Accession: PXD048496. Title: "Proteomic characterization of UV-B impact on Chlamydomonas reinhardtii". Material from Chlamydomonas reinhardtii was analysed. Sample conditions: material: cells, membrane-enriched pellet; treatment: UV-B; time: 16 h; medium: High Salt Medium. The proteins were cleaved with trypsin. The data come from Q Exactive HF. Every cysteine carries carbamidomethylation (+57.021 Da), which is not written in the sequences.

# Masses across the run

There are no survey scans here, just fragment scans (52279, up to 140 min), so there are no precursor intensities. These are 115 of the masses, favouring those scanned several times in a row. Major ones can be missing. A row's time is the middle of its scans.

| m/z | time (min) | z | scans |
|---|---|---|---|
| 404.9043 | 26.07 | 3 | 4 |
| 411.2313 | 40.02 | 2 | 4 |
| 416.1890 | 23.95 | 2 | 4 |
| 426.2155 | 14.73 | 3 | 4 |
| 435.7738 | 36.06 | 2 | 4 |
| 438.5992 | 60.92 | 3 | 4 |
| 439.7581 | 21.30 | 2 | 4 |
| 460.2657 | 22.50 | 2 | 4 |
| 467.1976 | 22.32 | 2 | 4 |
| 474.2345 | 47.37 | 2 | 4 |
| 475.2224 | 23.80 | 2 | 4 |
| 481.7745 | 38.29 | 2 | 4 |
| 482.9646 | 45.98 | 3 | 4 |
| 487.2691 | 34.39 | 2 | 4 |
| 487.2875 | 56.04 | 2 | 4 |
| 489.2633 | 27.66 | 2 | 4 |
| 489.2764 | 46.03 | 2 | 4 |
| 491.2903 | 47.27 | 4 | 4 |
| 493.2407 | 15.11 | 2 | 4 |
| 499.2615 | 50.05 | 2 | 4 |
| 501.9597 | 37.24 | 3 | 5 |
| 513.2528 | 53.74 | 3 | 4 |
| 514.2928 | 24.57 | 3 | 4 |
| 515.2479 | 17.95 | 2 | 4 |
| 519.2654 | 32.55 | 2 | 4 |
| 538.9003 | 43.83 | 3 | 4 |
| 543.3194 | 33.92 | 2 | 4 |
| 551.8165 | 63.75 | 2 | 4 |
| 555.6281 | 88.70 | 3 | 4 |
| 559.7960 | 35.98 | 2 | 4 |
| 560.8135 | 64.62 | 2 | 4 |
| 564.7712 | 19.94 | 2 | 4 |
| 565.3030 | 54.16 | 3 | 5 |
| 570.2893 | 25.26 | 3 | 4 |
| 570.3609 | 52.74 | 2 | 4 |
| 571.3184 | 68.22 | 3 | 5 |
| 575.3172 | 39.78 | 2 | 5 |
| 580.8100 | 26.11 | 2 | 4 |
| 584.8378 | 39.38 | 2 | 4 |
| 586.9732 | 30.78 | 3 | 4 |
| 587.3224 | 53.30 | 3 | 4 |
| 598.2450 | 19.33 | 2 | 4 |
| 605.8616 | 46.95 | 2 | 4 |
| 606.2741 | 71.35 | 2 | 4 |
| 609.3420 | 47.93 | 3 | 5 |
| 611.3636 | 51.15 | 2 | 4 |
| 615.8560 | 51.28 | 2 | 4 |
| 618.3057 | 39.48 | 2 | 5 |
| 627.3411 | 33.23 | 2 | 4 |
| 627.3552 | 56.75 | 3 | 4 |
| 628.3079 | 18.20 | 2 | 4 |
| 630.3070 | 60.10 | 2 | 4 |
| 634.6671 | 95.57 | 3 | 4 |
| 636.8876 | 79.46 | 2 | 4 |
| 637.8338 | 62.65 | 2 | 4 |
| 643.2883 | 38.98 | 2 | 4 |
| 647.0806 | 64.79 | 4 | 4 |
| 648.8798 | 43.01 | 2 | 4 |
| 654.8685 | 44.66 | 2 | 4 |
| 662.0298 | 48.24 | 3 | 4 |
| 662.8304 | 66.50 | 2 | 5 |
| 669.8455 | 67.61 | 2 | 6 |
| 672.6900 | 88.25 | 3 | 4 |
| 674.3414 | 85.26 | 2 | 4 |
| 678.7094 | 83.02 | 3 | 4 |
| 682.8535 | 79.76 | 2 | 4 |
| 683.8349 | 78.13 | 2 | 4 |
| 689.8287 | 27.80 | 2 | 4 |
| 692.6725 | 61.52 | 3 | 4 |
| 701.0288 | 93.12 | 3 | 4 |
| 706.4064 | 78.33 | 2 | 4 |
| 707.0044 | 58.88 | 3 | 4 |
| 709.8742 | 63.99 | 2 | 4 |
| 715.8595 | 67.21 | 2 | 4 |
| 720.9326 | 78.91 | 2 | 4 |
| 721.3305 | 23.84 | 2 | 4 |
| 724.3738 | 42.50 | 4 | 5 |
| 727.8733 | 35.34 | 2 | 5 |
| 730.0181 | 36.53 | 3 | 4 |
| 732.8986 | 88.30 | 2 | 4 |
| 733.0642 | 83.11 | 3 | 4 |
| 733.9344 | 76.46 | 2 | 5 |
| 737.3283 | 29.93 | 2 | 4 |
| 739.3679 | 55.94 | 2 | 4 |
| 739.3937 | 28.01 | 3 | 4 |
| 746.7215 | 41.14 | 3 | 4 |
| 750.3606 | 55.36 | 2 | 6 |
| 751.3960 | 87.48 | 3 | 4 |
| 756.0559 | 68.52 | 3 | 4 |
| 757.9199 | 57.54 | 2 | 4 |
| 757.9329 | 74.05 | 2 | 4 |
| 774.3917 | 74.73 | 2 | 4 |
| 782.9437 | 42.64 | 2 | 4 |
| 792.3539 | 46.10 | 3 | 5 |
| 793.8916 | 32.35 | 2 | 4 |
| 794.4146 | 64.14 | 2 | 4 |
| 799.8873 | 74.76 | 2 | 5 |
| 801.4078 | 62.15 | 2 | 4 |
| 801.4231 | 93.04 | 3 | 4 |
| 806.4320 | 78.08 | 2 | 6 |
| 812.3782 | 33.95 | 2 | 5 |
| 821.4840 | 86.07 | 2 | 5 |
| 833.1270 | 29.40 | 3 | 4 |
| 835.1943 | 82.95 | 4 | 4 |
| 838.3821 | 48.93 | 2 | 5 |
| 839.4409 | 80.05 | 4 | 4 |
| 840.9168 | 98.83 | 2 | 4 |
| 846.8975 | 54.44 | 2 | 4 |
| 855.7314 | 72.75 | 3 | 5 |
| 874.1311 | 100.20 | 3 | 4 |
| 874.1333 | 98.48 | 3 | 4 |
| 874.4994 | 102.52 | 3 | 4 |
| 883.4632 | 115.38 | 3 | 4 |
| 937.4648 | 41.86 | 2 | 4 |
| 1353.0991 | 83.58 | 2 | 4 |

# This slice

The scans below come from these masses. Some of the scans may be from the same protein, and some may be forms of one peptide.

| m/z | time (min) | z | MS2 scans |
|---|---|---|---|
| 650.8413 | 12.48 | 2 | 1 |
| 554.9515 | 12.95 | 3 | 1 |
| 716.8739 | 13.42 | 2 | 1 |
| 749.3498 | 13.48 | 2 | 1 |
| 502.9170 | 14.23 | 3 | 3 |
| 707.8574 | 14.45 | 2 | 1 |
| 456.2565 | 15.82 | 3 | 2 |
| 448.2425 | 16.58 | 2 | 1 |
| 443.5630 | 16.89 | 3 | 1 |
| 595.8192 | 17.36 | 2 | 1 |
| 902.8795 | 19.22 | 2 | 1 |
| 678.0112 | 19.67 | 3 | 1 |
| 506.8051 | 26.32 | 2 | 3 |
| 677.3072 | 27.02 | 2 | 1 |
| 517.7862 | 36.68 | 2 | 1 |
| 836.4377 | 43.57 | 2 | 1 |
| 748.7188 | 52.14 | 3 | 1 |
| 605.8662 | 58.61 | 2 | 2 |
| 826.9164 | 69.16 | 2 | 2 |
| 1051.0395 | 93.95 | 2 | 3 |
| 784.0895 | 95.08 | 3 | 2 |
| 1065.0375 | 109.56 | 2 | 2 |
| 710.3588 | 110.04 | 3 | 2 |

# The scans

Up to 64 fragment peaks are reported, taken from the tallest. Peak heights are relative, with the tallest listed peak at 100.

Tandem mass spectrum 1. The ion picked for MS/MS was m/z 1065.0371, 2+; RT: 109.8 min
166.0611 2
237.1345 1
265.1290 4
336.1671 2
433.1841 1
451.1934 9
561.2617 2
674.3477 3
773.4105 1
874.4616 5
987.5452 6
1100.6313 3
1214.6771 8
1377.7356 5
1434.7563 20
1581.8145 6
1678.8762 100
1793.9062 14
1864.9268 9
Proposed sequence: [Formyl]-HVADPFGYNLLTVLGAEER
Match probability: 90%
Protein: Chlorophyll a-b binding protein, chloroplastic (lhcb5, Q9FEK6)
Assignments:
166.0611 2 b1
237.1345 1 a2
265.1290 4 b2
336.1671 2 b3
433.1841 1 b4-H2O
451.1934 9 b4
561.2617 2 y5
674.3477 3 y6
773.4105 1 y7
874.4616 5 y8
987.5452 6 y9
1100.6313 3 y10
1214.6771 8 y11
1377.7356 5 y12
1434.7563 20 y13
1581.8145 6 y14
1678.8762 100 y15
1793.9062 14 y16
1864.9268 9 y17

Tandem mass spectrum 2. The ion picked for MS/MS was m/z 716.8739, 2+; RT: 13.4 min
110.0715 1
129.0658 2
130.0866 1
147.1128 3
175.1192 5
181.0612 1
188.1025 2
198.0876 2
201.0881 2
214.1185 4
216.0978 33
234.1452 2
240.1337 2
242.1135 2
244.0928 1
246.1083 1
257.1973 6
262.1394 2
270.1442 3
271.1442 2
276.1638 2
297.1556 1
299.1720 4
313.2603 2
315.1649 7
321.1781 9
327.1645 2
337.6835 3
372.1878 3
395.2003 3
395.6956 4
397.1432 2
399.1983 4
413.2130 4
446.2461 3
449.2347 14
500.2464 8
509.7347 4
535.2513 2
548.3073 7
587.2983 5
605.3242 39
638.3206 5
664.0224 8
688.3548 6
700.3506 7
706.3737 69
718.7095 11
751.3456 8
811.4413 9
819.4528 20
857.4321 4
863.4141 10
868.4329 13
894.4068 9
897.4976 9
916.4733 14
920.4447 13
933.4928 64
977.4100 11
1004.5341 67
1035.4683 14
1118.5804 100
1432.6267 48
Proposed sequence: TNVNANLTGVQSSK
Match probability: 99%
Protein: DNA-directed RNA polymerase subunit beta C-terminal section (rpoB2, Q8HTL7)
Assignments:
110.0715 1 none
129.0658 2 none
130.0866 1 y1-NH3
147.1128 3 y1
175.1192 5 none
181.0612 1 none
188.1025 2 a2
198.0876 2 b2-H2O
201.0881 2 none
214.1185 4 internal NV
216.0978 33 b2
234.1452 2 y2
240.1337 2 none
242.1135 2 none
244.0928 1 none
246.1083 1 none
257.1973 6 none
262.1394 2 none
270.1442 3 none
271.1442 2 none
276.1638 2 none
297.1556 1 b3-H2O
299.1720 4 internal ANL
313.2603 2 none
315.1649 7 b3
321.1781 9 y3
327.1645 2 none
337.6835 3 none
372.1878 3 internal GVQS
395.2003 3 none
395.6956 4 none
397.1432 2 none
399.1983 4 internal NVNA
413.2130 4 internal NANL
446.2461 3 none
449.2347 14 y4
500.2464 8 b5
509.7347 4 none
535.2513 2 none
548.3073 7 y5
587.2983 5 none
605.3242 39 y6
638.3206 5 none
664.0224 8 none
688.3548 6 y7-H2O
700.3506 7 none
706.3737 69 y7
718.7095 11 none
751.3456 8 none
811.4413 9 none
819.4528 20 y8
857.4321 4 none
863.4141 10 none
868.4329 13 none
894.4068 9 none
897.4976 9 none
916.4733 14 y9-NH3
920.4447 13 none
933.4928 64 y9
977.4100 11 none
1004.5341 67 y10
1035.4683 14 none
1118.5804 100 y11
1432.6267 48 none

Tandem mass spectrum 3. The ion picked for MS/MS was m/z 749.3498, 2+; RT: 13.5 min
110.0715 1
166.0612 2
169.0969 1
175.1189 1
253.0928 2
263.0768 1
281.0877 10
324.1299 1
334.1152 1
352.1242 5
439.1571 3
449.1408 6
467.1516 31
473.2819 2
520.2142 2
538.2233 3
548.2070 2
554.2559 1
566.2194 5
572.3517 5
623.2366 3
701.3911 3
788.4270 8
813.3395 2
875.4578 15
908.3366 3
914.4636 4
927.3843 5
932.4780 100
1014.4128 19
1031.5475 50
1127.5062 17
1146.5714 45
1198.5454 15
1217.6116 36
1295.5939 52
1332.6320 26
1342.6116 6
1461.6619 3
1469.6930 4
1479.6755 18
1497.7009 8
Proposed sequence: [Formyl]-HDADVGSSEVQVAR
Match probability: 90%
Protein: 30S ribosomal protein S15 (CHLRE_06g264300v5, A8HWZ8)
Assignments:
110.0715 1 H immonium
166.0612 2 b1
169.0969 1 none
175.1189 1 y1
253.0928 2 a2
263.0768 1 b2-H2O
281.0877 10 b2
324.1299 1 a3
334.1152 1 b3-H2O
352.1242 5 b3
439.1571 3 a4
449.1408 6 b4-H2O
467.1516 31 b4
473.2819 2 y4
520.2142 2 none
538.2233 3 a5
548.2070 2 b5-H2O
554.2559 1 none
566.2194 5 b5
572.3517 5 y5
623.2366 3 b6
701.3911 3 y6
788.4270 8 y7
813.3395 2 none
875.4578 15 y8
908.3366 3 b9-H2O
914.4636 4 y9-H2O
927.3843 5 none
932.4780 100 y9
1014.4128 19 none
1031.5475 50 y10
1127.5062 17 none
1146.5714 45 y11
1198.5454 15 none
1217.6116 36 y12
1295.5939 52 none
1332.6320 26 y13
1342.6116 6 none
1461.6619 3 none
1469.6930 4 none
1479.6755 18 none
1497.7009 8 prec

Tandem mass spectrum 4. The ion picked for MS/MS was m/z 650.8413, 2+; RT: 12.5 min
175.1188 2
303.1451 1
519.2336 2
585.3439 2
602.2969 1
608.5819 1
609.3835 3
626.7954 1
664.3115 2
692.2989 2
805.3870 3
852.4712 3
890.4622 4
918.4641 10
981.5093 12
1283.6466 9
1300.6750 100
Proposed sequence: YRENELLHAR
Match probability: 99%
Protein: Chlorophyll a-b binding protein, chloroplastic (lhcb5, Q9FEK6)
Assignments:
175.1188 2 y1
303.1451 1 b2-NH3
519.2336 2 none
585.3439 2 none
602.2969 1 none
608.5819 1 none
609.3835 3 y5
626.7954 1 none
664.3115 2 none
692.2989 2 b5
805.3870 3 b6
852.4712 3 y7
890.4622 4 none
918.4641 10 b7
981.5093 12 y8
1283.6466 9 none
1300.6750 100 prec

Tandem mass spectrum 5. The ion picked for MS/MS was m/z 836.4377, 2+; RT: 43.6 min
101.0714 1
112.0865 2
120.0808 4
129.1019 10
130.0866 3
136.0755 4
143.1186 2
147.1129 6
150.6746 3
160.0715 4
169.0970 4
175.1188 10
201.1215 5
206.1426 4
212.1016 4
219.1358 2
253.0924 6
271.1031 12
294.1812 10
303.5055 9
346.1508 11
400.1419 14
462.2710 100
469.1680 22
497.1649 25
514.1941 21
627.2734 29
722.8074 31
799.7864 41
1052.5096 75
Proposed sequence: [Formyl]-NQENINLEKVPAFK
Match probability: 90%
Protein: 30S ribosomal protein S15 (CHLRE_06g264300v5, A8HWZ8)
Assignments:
101.0714 1 Q immonium
112.0865 2 none
120.0808 4 F immonium
129.1019 10 y1-H2O
130.0866 3 y1-NH3
136.0755 4 none
143.1186 2 none
147.1129 6 y1
150.6746 3 none
160.0715 4 none
169.0970 4 internal PA
175.1188 10 none
201.1215 5 none
206.1426 4 none
212.1016 4 none
219.1358 2 none
253.0924 6 b2-H2O
271.1031 12 b2
294.1812 10 y2
303.5055 9 none
346.1508 11 none
400.1419 14 b3
462.2710 100 y4
469.1680 22 none
497.1649 25 b4-NH3
514.1941 21 b4
627.2734 29 b5
722.8074 31 none
799.7864 41 none
1052.5096 75 none

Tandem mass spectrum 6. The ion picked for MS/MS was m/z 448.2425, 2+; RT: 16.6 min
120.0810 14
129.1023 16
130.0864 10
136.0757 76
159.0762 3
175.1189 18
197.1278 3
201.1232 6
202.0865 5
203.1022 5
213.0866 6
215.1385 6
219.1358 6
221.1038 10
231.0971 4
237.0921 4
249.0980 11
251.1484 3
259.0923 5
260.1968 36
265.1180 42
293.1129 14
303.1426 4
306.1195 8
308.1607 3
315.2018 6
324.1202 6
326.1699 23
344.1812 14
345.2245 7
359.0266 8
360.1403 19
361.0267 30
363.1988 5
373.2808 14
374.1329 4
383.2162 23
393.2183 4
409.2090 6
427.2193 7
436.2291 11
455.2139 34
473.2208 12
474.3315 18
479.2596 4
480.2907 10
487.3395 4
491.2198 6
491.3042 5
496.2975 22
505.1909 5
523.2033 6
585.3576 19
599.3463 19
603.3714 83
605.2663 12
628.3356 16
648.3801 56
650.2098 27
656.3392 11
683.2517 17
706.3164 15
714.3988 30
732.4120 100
Proposed sequence: YEETILK
Match probability: 99%
Protein: 3-oxoacyl-[acyl-carrier-protein] reductase (CHLRE_03g172000v5, Q84X75)
Assignments:
120.0810 14 none
129.1023 16 y1-H2O
130.0864 10 y1-NH3
136.0757 76 Y immonium
159.0762 3 none
175.1189 18 none
197.1278 3 internal TI-H2O
201.1232 6 none
202.0865 5 none
203.1022 5 internal ET-CO
213.0866 6 internal ET-H2O
215.1385 6 internal TI
219.1358 6 none
221.1038 10 none
231.0971 4 internal ET
237.0921 4 none
249.0980 11 none
251.1484 3 none
259.0923 5 internal EE
260.1968 36 y2
265.1180 42 a2
293.1129 14 b2
303.1426 4 none
306.1195 8 none
308.1607 3 none
315.2018 6 none
324.1202 6 none
326.1699 23 internal ETI-H2O
344.1812 14 internal ETI
345.2245 7 none
359.0266 8 none
360.1403 19 internal EET
361.0267 30 none
363.1988 5 none
373.2808 14 y3
374.1329 4 none
383.2162 23 none
393.2183 4 none
409.2090 6 none
427.2193 7 none
436.2291 11 none
455.2139 34 none
473.2208 12 internal EETI
474.3315 18 y4
479.2596 4 none
480.2907 10 none
487.3395 4 none
491.2198 6 none
491.3042 5 none
496.2975 22 none
505.1909 5 b4-H2O
523.2033 6 b4
585.3576 19 y5-H2O
599.3463 19 none
603.3714 83 y5
605.2663 12 none
628.3356 16 none
648.3801 56 none
650.2098 27 none
656.3392 11 none
683.2517 17 none
706.3164 15 none
714.3988 30 y6-H2O
732.4120 100 y6

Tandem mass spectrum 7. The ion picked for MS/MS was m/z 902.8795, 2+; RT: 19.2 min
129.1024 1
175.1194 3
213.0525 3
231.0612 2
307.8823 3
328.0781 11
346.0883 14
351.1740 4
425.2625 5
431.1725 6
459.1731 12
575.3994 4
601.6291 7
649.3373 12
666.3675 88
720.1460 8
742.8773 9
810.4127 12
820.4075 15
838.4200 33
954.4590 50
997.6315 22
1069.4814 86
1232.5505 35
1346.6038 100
Proposed sequence: [Formyl]-DSDLNYDCQPGSHLR
Match probability: 85%
Protein: Uncharacterized protein (CHLRE_14g616700v5, A0A2K3CXM6)
Assignments:
129.1024 1 none
175.1194 3 y1
213.0525 3 b2-H2O
231.0612 2 b2
307.8823 3 none
328.0781 11 b3-H2O
346.0883 14 b3
351.1740 4 none
425.2625 5 y3
431.1725 6 none
459.1731 12 b4
575.3994 4 none
601.6291 7 none
649.3373 12 y6-NH3
666.3675 88 y6
720.1460 8 none
742.8773 9 none
810.4127 12 none
820.4075 15 none
838.4200 33 none
954.4590 50 y8
997.6315 22 none
1069.4814 86 y9
1232.5505 35 y10
1346.6038 100 y11

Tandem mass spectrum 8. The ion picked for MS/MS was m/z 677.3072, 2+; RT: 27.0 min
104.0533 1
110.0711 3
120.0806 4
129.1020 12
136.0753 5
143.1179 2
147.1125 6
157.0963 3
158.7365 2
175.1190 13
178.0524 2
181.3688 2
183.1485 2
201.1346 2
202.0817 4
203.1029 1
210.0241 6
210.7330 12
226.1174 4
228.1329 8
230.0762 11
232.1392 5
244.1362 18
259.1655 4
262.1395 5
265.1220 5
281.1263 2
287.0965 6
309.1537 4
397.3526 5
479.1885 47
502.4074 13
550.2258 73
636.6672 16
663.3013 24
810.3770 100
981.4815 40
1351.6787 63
Proposed sequence: NDGSGIFLAGCDK
Match probability: 99%
Protein: Uncharacterized protein (CHLRE_06g278097v5, A8J980)
Assignments:
104.0533 1 none
110.0711 3 none
120.0806 4 F immonium
129.1020 12 y1-H2O
136.0753 5 none
143.1179 2 none
147.1125 6 y1
157.0963 3 none
158.7365 2 none
175.1190 13 none
178.0524 2 none
181.3688 2 none
183.1485 2 none
201.1346 2 none
202.0817 4 a2
203.1029 1 none
210.0241 6 none
210.7330 12 none
226.1174 4 none
228.1329 8 none
230.0762 11 b2
232.1392 5 none
244.1362 18 none
259.1655 4 none
262.1395 5 y2
265.1220 5 none
281.1263 2 none
287.0965 6 b3
309.1537 4 none
397.3526 5 none
479.1885 47 y4
502.4074 13 none
550.2258 73 y5
636.6672 16 none
663.3013 24 y6
810.3770 100 y7
981.4815 40 none
1351.6787 63 none

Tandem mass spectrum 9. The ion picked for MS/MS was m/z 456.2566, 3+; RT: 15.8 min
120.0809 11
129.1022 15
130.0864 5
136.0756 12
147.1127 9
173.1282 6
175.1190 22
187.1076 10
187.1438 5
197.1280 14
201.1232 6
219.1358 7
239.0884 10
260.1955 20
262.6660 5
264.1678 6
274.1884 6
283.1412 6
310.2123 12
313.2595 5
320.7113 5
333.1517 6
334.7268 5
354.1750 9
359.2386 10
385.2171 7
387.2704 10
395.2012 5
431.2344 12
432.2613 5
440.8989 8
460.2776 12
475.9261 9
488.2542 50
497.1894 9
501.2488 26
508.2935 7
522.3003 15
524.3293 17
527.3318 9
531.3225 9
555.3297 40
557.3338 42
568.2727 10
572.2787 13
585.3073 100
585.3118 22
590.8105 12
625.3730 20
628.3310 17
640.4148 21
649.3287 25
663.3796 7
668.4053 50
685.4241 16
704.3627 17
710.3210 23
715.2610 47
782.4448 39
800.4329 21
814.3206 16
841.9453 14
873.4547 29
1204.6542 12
Proposed sequence: ALRDVLNPGQQR
Match probability: 99%
Protein: Uncharacterized protein (CHLRE_14g616700v5, A0A2K3CXM6)
Assignments:
120.0809 11 none
129.1022 15 none
130.0864 5 none
136.0756 12 none
147.1127 9 none
173.1282 6 none
175.1190 22 y1
187.1076 10 none
187.1438 5 none
197.1280 14 none
201.1232 6 none
219.1358 7 none
239.0884 10 none
260.1955 20 none
262.6660 5 none
264.1678 6 none
274.1884 6 none
283.1412 6 internal PGQ
310.2123 12 none
313.2595 5 none
320.7113 5 none
333.1517 6 none
334.7268 5 none
354.1750 9 none
359.2386 10 none
385.2171 7 internal LRD
387.2704 10 none
395.2012 5 none
431.2344 12 y3
432.2613 5 none
440.8989 8 none
460.2776 12 none
475.9261 9 none
488.2542 50 y4
497.1894 9 none
501.2488 26 none
508.2935 7 none
522.3003 15 none
524.3293 17 none
527.3318 9 a5
531.3225 9 none
555.3297 40 b5
557.3338 42 none
568.2727 10 y5-NH3
572.2787 13 none
585.3073 100 none
585.3118 22 y5
590.8105 12 none
625.3730 20 none
628.3310 17 none
640.4148 21 a6
649.3287 25 none
663.3796 7 none
668.4053 50 b6
685.4241 16 none
704.3627 17 none
710.3210 23 none
715.2610 47 none
782.4448 39 b7
800.4329 21 none
814.3206 16 none
841.9453 14 none
873.4547 29 none
1204.6542 12 none

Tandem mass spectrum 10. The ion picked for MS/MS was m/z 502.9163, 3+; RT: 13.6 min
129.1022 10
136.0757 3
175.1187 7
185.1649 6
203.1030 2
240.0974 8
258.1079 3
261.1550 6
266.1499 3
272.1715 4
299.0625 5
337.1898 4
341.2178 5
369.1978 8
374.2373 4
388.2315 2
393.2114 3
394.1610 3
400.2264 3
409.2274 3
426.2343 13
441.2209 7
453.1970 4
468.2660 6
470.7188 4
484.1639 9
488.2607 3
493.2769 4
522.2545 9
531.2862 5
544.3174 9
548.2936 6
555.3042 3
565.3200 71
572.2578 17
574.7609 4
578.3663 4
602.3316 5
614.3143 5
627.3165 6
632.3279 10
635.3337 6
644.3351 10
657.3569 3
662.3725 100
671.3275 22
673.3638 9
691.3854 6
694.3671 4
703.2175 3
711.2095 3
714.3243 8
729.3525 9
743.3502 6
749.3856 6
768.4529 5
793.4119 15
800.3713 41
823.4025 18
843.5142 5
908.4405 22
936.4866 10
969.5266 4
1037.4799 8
Proposed sequence: IVEQEDMPPVGHR
Match probability: 99%
Protein: RNA helicase (CHLRE_10g427700v5, A0A2K3D9L7)
Assignments:
129.1022 10 none
136.0757 3 none
175.1187 7 y1
185.1649 6 a2
203.1030 2 none
240.0974 8 internal EQ-H2O
258.1079 3 internal EQ
261.1550 6 none
266.1499 3 none
272.1715 4 none
299.0625 5 none
337.1898 4 none
341.2178 5 none
369.1978 8 y3
374.2373 4 none
388.2315 2 none
393.2114 3 none
394.1610 3 none
400.2264 3 none
409.2274 3 none
426.2343 13 none
441.2209 7 none
453.1970 4 none
468.2660 6 y4
470.7188 4 none
484.1639 9 none
488.2607 3 internal PPVGH
493.2769 4 none
522.2545 9 none
531.2862 5 none
544.3174 9 none
548.2936 6 y5-NH3
555.3042 3 none
565.3200 71 y5
572.2578 17 none
574.7609 4 y10-NH3 2+
578.3663 4 none
602.3316 5 none
614.3143 5 none
627.3165 6 none
632.3279 10 none
635.3337 6 none
644.3351 10 none
657.3569 3 none
662.3725 100 y6
671.3275 22 none
673.3638 9 none
691.3854 6 none
694.3671 4 none
703.2175 3 none
711.2095 3 none
714.3243 8 b6
729.3525 9 none
743.3502 6 none
749.3856 6 none
768.4529 5 none
793.4119 15 y7
800.3713 41 none
823.4025 18 none
843.5142 5 none
908.4405 22 y8
936.4866 10 none
969.5266 4 none
1037.4799 8 y9

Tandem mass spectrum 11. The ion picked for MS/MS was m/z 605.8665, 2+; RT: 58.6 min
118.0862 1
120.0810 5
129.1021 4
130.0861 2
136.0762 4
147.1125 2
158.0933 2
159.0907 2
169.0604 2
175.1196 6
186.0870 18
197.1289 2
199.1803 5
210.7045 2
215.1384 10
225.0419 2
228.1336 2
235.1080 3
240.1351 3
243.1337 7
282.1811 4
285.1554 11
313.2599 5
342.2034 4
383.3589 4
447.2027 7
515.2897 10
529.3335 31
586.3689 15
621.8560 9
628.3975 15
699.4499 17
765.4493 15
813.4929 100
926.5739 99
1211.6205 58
Proposed sequence: ANVININILAR
Match probability: 99%
Protein: DNA-directed RNA polymerase subunit beta C-terminal section (rpoB2, Q8HTL7)
Assignments:
118.0862 1 none
120.0810 5 none
129.1021 4 none
130.0861 2 none
136.0762 4 none
147.1125 2 none
158.0933 2 a2
159.0907 2 none
169.0604 2 b2-NH3
175.1196 6 y1
186.0870 18 b2
197.1289 2 none
199.1803 5 none
210.7045 2 none
215.1384 10 none
225.0419 2 none
228.1336 2 internal IN
235.1080 3 none
240.1351 3 none
243.1337 7 none
282.1811 4 none
285.1554 11 b3
313.2599 5 none
342.2034 4 none
383.3589 4 none
447.2027 7 none
515.2897 10 none
529.3335 31 none
586.3689 15 y5
621.8560 9 none
628.3975 15 none
699.4499 17 y6
765.4493 15 none
813.4929 100 y7
926.5739 99 y8
1211.6205 58 none

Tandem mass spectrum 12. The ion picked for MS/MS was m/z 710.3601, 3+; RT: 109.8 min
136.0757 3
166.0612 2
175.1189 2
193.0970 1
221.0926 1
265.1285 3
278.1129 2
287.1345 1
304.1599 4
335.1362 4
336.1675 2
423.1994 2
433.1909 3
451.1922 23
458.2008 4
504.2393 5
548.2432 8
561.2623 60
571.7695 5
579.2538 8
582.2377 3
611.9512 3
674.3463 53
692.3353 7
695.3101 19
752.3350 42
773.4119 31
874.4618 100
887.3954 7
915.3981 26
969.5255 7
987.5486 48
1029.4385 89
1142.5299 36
Same neutral mass as scan 1, in a different charge state and at about the same time. Shared peaks include scan 1's b2, b3, b4, y5, y6, y7, y8 and y9.
Proposed sequence: [Formyl]-HVADPFGYNLLTVLGAEER
Match probability: 90%
Protein: Chlorophyll a-b binding protein, chloroplastic (lhcb5, Q9FEK6)
Assignments:
136.0757 3 Y immonium
166.0612 2 b1
175.1189 2 y1
193.0970 1 internal GY-CO
221.0926 1 internal GY
265.1285 3 b2
278.1129 2 internal YN
287.1345 1 y2-NH3
304.1599 4 y2
335.1362 4 internal GYN
336.1675 2 b3
423.1994 2 a4
433.1909 3 none
451.1922 23 b4
458.2008 4 b8 2+
504.2393 5 y4
548.2432 8 b5
561.2623 60 y5
571.7695 5 b10 2+
579.2538 8 internal PFGYN
582.2377 3 none
611.9512 3 none
674.3463 53 y6
692.3353 7 internal PFGYNL
695.3101 19 b6
752.3350 42 b7
773.4119 31 y7
874.4618 100 y8
887.3954 7 none
915.3981 26 b8
969.5255 7 y9-H2O
987.5486 48 y9
1029.4385 89 b9
1142.5299 36 b10

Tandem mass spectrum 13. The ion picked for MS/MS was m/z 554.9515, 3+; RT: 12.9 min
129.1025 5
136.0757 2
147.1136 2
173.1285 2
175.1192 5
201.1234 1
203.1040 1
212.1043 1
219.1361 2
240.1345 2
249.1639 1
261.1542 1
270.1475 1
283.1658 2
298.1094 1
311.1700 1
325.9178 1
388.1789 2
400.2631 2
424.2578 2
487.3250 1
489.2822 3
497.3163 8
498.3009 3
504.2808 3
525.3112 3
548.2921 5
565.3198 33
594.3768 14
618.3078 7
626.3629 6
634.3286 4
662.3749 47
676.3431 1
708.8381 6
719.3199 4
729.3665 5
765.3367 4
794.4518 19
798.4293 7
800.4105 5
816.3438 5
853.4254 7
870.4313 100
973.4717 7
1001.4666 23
Against scan 10, this peptide measures about 156.11 Da heavier. Recurring here: that scan's y1, y5 and y6. Moved by the same mass: scan 10's b6 to 870.4313 (b7 here).
Proposed sequence: RIVEQEDMPPVGHR
Match probability: 99%
Protein: RNA helicase (CHLRE_10g427700v5, A0A2K3D9L7)
Assignments:
129.1025 5 none
136.0757 2 none
147.1136 2 none
173.1285 2 none
175.1192 5 y1
201.1234 1 none
203.1040 1 none
212.1043 1 none
219.1361 2 none
240.1345 2 none
249.1639 1 none
261.1542 1 none
270.1475 1 none
283.1658 2 y5 2+
298.1094 1 none
311.1700 1 none
325.9178 1 none
388.1789 2 none
400.2631 2 none
424.2578 2 none
487.3250 1 none
489.2822 3 none
497.3163 8 none
498.3009 3 b4
504.2808 3 none
525.3112 3 none
548.2921 5 y5-NH3
565.3198 33 y5
594.3768 14 none
618.3078 7 none
626.3629 6 b5
634.3286 4 none
662.3749 47 y6
676.3431 1 b12 2+
708.8381 6 none
719.3199 4 none
729.3665 5 none
765.3367 4 none
794.4518 19 none
798.4293 7 none
800.4105 5 none
816.3438 5 none
853.4254 7 none
870.4313 100 b7
973.4717 7 a8
1001.4666 23 b8

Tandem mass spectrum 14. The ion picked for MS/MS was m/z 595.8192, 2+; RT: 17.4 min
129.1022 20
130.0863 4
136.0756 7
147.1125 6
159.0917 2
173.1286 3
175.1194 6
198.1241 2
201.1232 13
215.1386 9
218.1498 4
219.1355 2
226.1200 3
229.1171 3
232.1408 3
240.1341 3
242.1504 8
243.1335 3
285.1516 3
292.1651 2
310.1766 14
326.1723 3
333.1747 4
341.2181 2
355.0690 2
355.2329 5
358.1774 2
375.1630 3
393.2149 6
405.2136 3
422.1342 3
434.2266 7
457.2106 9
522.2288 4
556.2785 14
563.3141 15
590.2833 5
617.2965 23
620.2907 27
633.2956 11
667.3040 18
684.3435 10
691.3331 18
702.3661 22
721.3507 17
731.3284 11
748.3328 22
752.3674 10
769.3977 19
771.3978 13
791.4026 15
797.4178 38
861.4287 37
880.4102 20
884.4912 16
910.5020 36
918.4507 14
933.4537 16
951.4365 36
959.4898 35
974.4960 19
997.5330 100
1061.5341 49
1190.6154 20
Proposed sequence: KSLLQYM[Oxidation]YK as its M+1 isotope
Match probability: 99%
Protein: 30S ribosomal protein S15 (CHLRE_06g264300v5, A8HWZ8)
Assignments:
129.1022 20 y1-H2O
130.0863 4 y1-NH3
136.0756 7 Y immonium
147.1125 6 y1
159.0917 2 none
173.1286 3 none
175.1194 6 none
198.1241 2 b2-H2O
201.1232 13 none
215.1386 9 none
218.1498 4 none
219.1355 2 none
226.1200 3 none
229.1171 3 none
232.1408 3 none
240.1341 3 none
242.1504 8 none
243.1335 3 none
285.1516 3 none
292.1651 2 y2-H2O
310.1766 14 y2
326.1723 3 none
333.1747 4 none
341.2181 2 none
355.0690 2 none
355.2329 5 none
358.1774 2 none
375.1630 3 none
393.2149 6 y3-CH4SO
405.2136 3 none
422.1342 3 none
434.2266 7 none
457.2106 9 y3
522.2288 4 none
556.2785 14 y4-CH4SO
563.3141 15 prec-CH4SO 2+
590.2833 5 none
617.2965 23 none
620.2907 27 none
633.2956 11 none
667.3040 18 none
684.3435 10 none
691.3331 18 none
702.3661 22 none
721.3507 17 none
731.3284 11 none
748.3328 22 y5
752.3674 10 none
769.3977 19 none
771.3978 13 none
791.4026 15 none
797.4178 38 y6-CH4SO
861.4287 37 none
880.4102 20 none
884.4912 16 none
910.5020 36 y7-CH4SO
918.4507 14 none
933.4537 16 none
951.4365 36 none
959.4898 35 none
974.4960 19 y7
997.5330 100 y8-CH4SO
1061.5341 49 y8
1190.6154 20 none

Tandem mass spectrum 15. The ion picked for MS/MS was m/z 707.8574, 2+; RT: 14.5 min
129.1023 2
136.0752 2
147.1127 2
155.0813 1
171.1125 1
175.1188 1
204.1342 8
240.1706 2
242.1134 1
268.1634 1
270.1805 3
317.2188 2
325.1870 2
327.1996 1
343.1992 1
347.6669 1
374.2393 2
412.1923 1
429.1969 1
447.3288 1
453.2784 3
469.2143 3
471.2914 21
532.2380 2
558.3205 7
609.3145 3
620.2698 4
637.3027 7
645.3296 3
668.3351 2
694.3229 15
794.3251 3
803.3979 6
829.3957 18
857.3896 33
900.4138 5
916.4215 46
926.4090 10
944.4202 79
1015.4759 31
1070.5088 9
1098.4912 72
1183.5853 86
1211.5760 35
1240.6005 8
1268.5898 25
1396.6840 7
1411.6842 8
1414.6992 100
Proposed sequence: RN[Ammonia-loss]GTGPAGYSPGIGK
Match probability: 70%
Protein: Chlorophyll a-b binding protein, chloroplastic (lhcb5, Q9FEK6), if the peptide is right
Assignments:
129.1023 2 y1-H2O
136.0752 2 Y immonium
147.1127 2 y1
155.0813 1 internal GP
171.1125 1 internal GI
175.1188 1 none
204.1342 8 y2
240.1706 2 none
242.1134 1 internal SPG
268.1634 1 internal PGI
270.1805 3 none
317.2188 2 y3
325.1870 2 internal PGIG
327.1996 1 none
343.1992 1 none
347.6669 1 b8 2+
374.2393 2 y4
412.1923 1 b4
429.1969 1 b9 2+
447.3288 1 none
453.2784 3 none
469.2143 3 b5
471.2914 21 y5
532.2380 2 none
558.3205 7 y6
609.3145 3 none
620.2698 4 b7-NH3
637.3027 7 b7
645.3296 3 none
668.3351 2 none
694.3229 15 b8
794.3251 3 none
803.3979 6 none
829.3957 18 a9
857.3896 33 b9
900.4138 5 none
916.4215 46 a10
926.4090 10 b10-H2O
944.4202 79 b10
1015.4759 31 none
1070.5088 9 none
1098.4912 72 b12
1183.5853 86 a13
1211.5760 35 b13
1240.6005 8 y14-H2O
1268.5898 25 b14
1396.6840 7 none
1411.6842 8 none
1414.6992 100 prec

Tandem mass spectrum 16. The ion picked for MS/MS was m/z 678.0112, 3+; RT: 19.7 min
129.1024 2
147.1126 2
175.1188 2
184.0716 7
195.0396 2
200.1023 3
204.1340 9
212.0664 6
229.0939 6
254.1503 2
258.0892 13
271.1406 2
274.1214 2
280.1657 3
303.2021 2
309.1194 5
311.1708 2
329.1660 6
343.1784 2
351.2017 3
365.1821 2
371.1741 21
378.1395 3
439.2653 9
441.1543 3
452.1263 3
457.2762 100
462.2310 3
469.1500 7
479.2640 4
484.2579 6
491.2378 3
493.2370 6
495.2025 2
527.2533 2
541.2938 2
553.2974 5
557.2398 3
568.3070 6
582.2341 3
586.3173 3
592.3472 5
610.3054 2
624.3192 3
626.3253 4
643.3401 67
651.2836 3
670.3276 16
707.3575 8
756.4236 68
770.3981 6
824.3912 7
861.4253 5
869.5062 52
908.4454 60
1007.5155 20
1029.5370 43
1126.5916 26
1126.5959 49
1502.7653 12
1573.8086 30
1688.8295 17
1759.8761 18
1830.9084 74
Proposed sequence: unknown

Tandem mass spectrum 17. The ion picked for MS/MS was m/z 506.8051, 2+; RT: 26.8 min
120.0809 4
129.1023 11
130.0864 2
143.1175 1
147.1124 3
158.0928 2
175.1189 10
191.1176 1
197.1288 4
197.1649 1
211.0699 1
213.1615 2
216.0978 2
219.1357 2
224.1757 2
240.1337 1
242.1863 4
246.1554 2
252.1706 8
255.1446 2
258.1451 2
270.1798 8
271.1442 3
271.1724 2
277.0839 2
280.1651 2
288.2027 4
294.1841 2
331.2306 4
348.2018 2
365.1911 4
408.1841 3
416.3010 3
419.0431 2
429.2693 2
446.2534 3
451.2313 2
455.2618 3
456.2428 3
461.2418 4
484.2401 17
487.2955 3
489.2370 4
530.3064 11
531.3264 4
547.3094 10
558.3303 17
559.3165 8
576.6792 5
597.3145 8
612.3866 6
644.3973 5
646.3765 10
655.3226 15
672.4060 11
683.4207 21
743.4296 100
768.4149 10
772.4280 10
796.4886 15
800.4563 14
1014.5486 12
Proposed sequence: not identified

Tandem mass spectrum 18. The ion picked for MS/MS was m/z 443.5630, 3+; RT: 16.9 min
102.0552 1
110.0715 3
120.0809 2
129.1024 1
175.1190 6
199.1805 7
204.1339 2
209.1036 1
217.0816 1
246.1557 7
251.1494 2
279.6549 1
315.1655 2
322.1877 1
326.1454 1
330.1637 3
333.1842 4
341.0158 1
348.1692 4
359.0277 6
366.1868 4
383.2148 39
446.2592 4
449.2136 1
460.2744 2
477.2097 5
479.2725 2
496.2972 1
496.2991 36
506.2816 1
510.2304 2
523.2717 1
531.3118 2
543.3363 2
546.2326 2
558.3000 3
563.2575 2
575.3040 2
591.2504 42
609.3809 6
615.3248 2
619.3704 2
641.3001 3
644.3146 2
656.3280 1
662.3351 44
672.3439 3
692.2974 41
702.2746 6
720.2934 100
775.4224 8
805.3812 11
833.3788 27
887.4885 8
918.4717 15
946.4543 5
Compared with scan 4, the neutral mass is about 28.00 Da heavier. Recurring here: that scan's y1 and y5. Moved by the same mass: that scan's b5 to 720.2934, b6 to 833.3788, b7 to 946.4543.
Proposed sequence: [Formyl]-YRENELLHAR
Match probability: 85%
Protein: Chlorophyll a-b binding protein, chloroplastic (lhcb5, Q9FEK6)
Assignments:
102.0552 1 E immonium
110.0715 3 H immonium
120.0809 2 none
129.1024 1 none
175.1190 6 y1
199.1805 7 none
204.1339 2 none
209.1036 1 internal HA
217.0816 1 none
246.1557 7 y2
251.1494 2 internal LH
279.6549 1 none
315.1655 2 none
322.1877 1 internal LHA
326.1454 1 none
330.1637 3 none
333.1842 4 none
341.0158 1 none
348.1692 4 b2
359.0277 6 none
366.1868 4 y3-NH3
383.2148 39 y3
446.2592 4 none
449.2136 1 a3
460.2744 2 none
477.2097 5 b3
479.2725 2 y4-NH3
496.2972 1 none
496.2991 36 y4
506.2816 1 none
510.2304 2 none
523.2717 1 none
531.3118 2 none
543.3363 2 none
546.2326 2 none
558.3000 3 none
563.2575 2 a4
575.3040 2 none
591.2504 42 b4
609.3809 6 y5
615.3248 2 none
619.3704 2 none
641.3001 3 none
644.3146 2 none
656.3280 1 none
662.3351 44 none
672.3439 3 none
692.2974 41 a5
702.2746 6 none
720.2934 100 b5
775.4224 8 none
805.3812 11 a6
833.3788 27 b6
887.4885 8 none
918.4717 15 a7
946.4543 5 b7

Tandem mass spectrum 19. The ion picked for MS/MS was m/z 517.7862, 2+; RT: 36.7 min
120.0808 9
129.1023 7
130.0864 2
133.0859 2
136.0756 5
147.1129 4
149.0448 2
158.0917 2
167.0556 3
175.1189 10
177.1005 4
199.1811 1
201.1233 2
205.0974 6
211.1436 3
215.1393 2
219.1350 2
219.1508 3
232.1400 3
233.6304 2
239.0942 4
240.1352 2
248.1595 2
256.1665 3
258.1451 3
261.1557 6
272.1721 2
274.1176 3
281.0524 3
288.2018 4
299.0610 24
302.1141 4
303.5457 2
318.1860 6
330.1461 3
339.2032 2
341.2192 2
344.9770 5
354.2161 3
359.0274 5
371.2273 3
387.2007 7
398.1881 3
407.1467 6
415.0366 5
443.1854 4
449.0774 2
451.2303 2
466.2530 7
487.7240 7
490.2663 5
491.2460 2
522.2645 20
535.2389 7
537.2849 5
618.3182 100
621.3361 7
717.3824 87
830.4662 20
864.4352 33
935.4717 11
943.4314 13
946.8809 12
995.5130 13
Proposed sequence: GFLVGSIEGR
Match probability: 95%
Protein: Uncharacterized protein (CHLRE_06g278097v5, A8J980)
Assignments:
120.0808 9 F immonium
129.1023 7 none
130.0864 2 none
133.0859 2 none
136.0756 5 none
147.1129 4 none
149.0448 2 none
158.0917 2 y1-NH3
167.0556 3 none
175.1189 10 y1
177.1005 4 a2
199.1811 1 none
201.1233 2 internal SI
205.0974 6 b2
211.1436 3 none
215.1393 2 none
219.1350 2 none
219.1508 3 none
232.1400 3 y2
233.6304 2 none
239.0942 4 none
240.1352 2 internal GSI-H2O
248.1595 2 none
256.1665 3 none
258.1451 3 internal GSI
261.1557 6 none
272.1721 2 none
274.1176 3 none
281.0524 3 none
288.2018 4 none
299.0610 24 none
302.1141 4 none
303.5457 2 none
318.1860 6 b3
330.1461 3 none
339.2032 2 none
341.2192 2 none
344.9770 5 none
354.2161 3 none
359.0274 5 none
371.2273 3 none
387.2007 7 none
398.1881 3 none
407.1467 6 none
415.0366 5 none
443.1854 4 none
449.0774 2 none
451.2303 2 none
466.2530 7 none
487.7240 7 none
490.2663 5 none
491.2460 2 none
522.2645 20 none
535.2389 7 none
537.2849 5 none
618.3182 100 y6
621.3361 7 none
717.3824 87 y7
830.4662 20 y8
864.4352 33 none
935.4717 11 none
943.4314 13 none
946.8809 12 none
995.5130 13 none

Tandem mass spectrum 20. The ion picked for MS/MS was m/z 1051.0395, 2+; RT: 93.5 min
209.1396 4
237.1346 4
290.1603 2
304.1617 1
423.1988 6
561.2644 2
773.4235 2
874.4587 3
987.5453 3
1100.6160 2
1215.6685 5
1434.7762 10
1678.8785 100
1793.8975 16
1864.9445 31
Relative to scan 12, this peptide measures about 27.99 Da lighter. The peaks in common include scan 12's y2, y5, y7, y8 and y9. Shifted by that mass: that scan's b2 to 237.1346, b4 to 423.1988.
Proposed sequence: HVADPFGYNLLTVLGAEER
Match probability: 99%
Protein: Chlorophyll a-b binding protein, chloroplastic (lhcb5, Q9FEK6)
Assignments:
209.1396 4 a2
237.1346 4 b2
290.1603 2 b3-H2O
304.1617 1 y2
423.1988 6 b4
561.2644 2 y5
773.4235 2 y7
874.4587 3 y8
987.5453 3 y9
1100.6160 2 y10
1215.6685 5 none
1434.7762 10 y13
1678.8785 100 y15
1793.8975 16 y16
1864.9445 31 y17

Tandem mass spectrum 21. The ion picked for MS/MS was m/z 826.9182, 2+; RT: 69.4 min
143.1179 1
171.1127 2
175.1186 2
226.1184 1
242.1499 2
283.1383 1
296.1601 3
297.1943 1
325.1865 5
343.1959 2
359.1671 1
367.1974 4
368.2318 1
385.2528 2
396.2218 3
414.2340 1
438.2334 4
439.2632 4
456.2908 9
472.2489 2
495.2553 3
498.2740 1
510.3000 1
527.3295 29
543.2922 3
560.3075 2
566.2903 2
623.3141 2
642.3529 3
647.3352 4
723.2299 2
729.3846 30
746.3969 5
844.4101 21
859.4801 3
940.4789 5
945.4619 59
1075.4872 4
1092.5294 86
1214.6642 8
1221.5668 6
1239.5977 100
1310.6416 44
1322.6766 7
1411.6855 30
Proposed sequence: GLATAFFTDSDAPLAR
Match probability: 99%
Protein: RNA helicase (CHLRE_10g427700v5, A0A2K3D9L7)
Assignments:
143.1179 1 a2
171.1127 2 b2
175.1186 2 y1
226.1184 1 none
242.1499 2 b3
283.1383 1 none
296.1601 3 none
297.1943 1 none
325.1865 5 b4-H2O
343.1959 2 b4
359.1671 1 none
367.1974 4 none
368.2318 1 none
385.2528 2 none
396.2218 3 b5-H2O
414.2340 1 b5
438.2334 4 none
439.2632 4 y4-NH3
456.2908 9 y4
472.2489 2 none
495.2553 3 none
498.2740 1 none
510.3000 1 y5-NH3
527.3295 29 y5
543.2922 3 b6-H2O
560.3075 2 none
566.2903 2 none
623.3141 2 none
642.3529 3 y6
647.3352 4 none
723.2299 2 none
729.3846 30 y7
746.3969 5 none
844.4101 21 y8
859.4801 3 none
940.4789 5 none
945.4619 59 y9
1075.4872 4 none
1092.5294 86 y10
1214.6642 8 none
1221.5668 6 none
1239.5977 100 y11
1310.6416 44 y12
1322.6766 7 none
1411.6855 30 y13

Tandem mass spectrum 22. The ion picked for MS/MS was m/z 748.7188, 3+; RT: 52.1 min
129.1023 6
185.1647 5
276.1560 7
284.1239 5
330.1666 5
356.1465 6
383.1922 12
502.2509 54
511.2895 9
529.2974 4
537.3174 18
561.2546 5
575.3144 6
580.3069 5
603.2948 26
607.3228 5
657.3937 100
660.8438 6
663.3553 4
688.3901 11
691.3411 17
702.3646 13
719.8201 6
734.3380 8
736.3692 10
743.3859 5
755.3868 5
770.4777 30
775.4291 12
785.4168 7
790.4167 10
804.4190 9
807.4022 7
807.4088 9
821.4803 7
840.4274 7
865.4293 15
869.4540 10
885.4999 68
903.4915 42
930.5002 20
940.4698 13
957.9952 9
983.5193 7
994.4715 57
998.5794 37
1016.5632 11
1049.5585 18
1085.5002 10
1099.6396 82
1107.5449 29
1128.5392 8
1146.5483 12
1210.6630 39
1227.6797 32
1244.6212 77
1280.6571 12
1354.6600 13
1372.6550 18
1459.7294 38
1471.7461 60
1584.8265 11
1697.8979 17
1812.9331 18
Proposed sequence: VGSSTDLIVQHIEYVTPEEK
Match probability: 99%
Protein: RNA helicase (CHLRE_10g427700v5, A0A2K3D9L7)
Assignments:
129.1023 6 a2
185.1647 5 none
276.1560 7 y2
284.1239 5 none
330.1666 5 internal TDL
356.1465 6 internal PEE
383.1922 12 none
502.2509 54 y4
511.2895 9 none
529.2974 4 none
537.3174 18 none
561.2546 5 none
575.3144 6 none
580.3069 5 none
603.2948 26 y5
607.3228 5 none
657.3937 100 none
660.8438 6 none
663.3553 4 none
688.3901 11 none
691.3411 17 none
702.3646 13 y6
719.8201 6 none
734.3380 8 none
736.3692 10 y12 2+
743.3859 5 none
755.3868 5 b8-H2O
770.4777 30 none
775.4291 12 none
785.4168 7 none
790.4167 10 none
804.4190 9 none
807.4022 7 none
807.4088 9 none
821.4803 7 none
840.4274 7 none
865.4293 15 y7
869.4540 10 none
885.4999 68 none
903.4915 42 none
930.5002 20 none
940.4698 13 none
957.9952 9 none
983.5193 7 b10-NH3
994.4715 57 y8
998.5794 37 none
1016.5632 11 none
1049.5585 18 none
1085.5002 10 none
1099.6396 82 none
1107.5449 29 y9
1128.5392 8 none
1146.5483 12 none
1210.6630 39 none
1227.6797 32 none
1244.6212 77 y10
1280.6571 12 none
1354.6600 13 y11-H2O
1372.6550 18 y11
1459.7294 38 none
1471.7461 60 y12
1584.8265 11 y13
1697.8979 17 y14
1812.9331 18 y15
Probably co-isolated: IVKDFTAQIQTLDIPGEVKK, charge 3, m/z 748.43; its peaks: 657.3937 is y6; 770.4777 is y7; 775.4291 is b7; 885.4999 is y8; 903.4915 is b8; 998.5794 is y9; 1099.6396 is y10

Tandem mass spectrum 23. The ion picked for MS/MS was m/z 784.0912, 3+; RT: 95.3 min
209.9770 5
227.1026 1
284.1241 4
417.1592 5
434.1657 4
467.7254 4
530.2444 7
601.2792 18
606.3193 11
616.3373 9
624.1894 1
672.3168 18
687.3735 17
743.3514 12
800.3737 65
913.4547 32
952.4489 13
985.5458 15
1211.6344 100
Proposed sequence: [Formyl]-WAMLAAAGILIPEGLQANGANIK
Match probability: 90%
Protein: Chlorophyll a-b binding protein, chloroplastic (lhcb5, Q9FEK6)
Assignments:
209.9770 5 none
227.1026 1 internal PE
284.1241 4 internal PEG
417.1592 5 b3
434.1657 4 none
467.7254 4 none
530.2444 7 b4
601.2792 18 b5
606.3193 11 y12 2+
616.3373 9 y6
624.1894 1 none
672.3168 18 b6
687.3735 17 y7
743.3514 12 b7
800.3737 65 b8
913.4547 32 b9
952.4489 13 none
985.5458 15 y10
1211.6344 100 y12

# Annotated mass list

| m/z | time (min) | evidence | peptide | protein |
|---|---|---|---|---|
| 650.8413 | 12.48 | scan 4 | YRENELLHAR | lhcb5 |
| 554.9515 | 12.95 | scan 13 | RIVEQEDMPPVGHR | RNA helicase (A0A2K3D9L7) |
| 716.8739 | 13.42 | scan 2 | TNVNANLTGVQSSK | rpoB2 |
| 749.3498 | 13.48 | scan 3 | [Formyl]-HDADVGSSEVQVAR | 30S ribosomal protein S15 (A8HWZ8) |
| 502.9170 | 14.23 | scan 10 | IVEQEDMPPVGHR | RNA helicase (A0A2K3D9L7) |
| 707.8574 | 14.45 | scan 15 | RN[Ammonia-loss]GTGPAGYSPGIGK (uncertain) | lhcb5, if the peptide is right |
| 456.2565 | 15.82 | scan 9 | ALRDVLNPGQQR | Uncharacterized protein (A0A2K3CXM6) |
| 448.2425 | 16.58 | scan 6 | YEETILK | 3-oxoacyl-[acyl-carrier-protein] reductase (Q84X75) |
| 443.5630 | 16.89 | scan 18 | [Formyl]-YRENELLHAR | lhcb5 |
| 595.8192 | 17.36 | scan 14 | KSLLQYM[Oxidation]YK as its M+1 isotope | 30S ribosomal protein S15 (A8HWZ8) |
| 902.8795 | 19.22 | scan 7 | [Formyl]-DSDLNYDCQPGSHLR | Uncharacterized protein (A0A2K3CXM6) |
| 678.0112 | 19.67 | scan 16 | unknown | - |
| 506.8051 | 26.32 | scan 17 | unknown | - |
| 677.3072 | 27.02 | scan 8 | NDGSGIFLAGCDK | Uncharacterized protein (A8J980) |
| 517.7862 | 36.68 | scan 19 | GFLVGSIEGR | Uncharacterized protein (A8J980) |
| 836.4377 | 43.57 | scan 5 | [Formyl]-NQENINLEKVPAFK | 30S ribosomal protein S15 (A8HWZ8) |
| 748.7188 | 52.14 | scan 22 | VGSSTDLIVQHIEYVTPEEK | RNA helicase (A0A2K3D9L7) |
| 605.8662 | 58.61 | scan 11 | ANVININILAR | rpoB2 |
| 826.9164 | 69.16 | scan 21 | GLATAFFTDSDAPLAR | RNA helicase (A0A2K3D9L7) |
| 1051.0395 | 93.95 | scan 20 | HVADPFGYNLLTVLGAEER | lhcb5 |
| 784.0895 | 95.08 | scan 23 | [Formyl]-WAMLAAAGILIPEGLQANGANIK | lhcb5 |
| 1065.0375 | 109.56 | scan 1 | [Formyl]-HVADPFGYNLLTVLGAEER | lhcb5 |
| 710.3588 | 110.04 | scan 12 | [Formyl]-HVADPFGYNLLTVLGAEER | lhcb5 |

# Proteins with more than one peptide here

- Scans 1, 4, 12, 18, 20 and 23: 3 peptides of Chlorophyll a-b binding protein, chloroplastic (lhcb5, Q9FEK6). These scans cover residues 100-132 and 267-285 of its 289 residues. Scan 15 may belong here too.
- Scans 2 and 11: 2 peptides of DNA-directed RNA polymerase subunit beta C-terminal section (rpoB2, Q8HTL7). These scans cover residues 271-281 and 586-599 of its 626 residues.
- Scans 3, 5 and 14: 3 peptides of 30S ribosomal protein S15 (CHLRE_06g264300v5, A8HWZ8). These scans cover residues 38-51, 53-66 and 99-107 of its 141 residues.
- Scans 7 and 9: 2 peptides of Uncharacterized protein (CHLRE_14g616700v5, A0A2K3CXM6). These scans cover residues 691-702 and 914-928 of its 964 residues.
- Scans 8 and 19: 2 peptides of Uncharacterized protein (CHLRE_06g278097v5, A8J980). These scans cover residues 80-92 and 207-216 of its 352 residues.
- Scans 10, 13, 21 and 22: 4 peptides of RNA helicase (CHLRE_10g427700v5, A0A2K3D9L7). These scans cover residues 337-350, 382-401 and 512-527 of its 646 residues.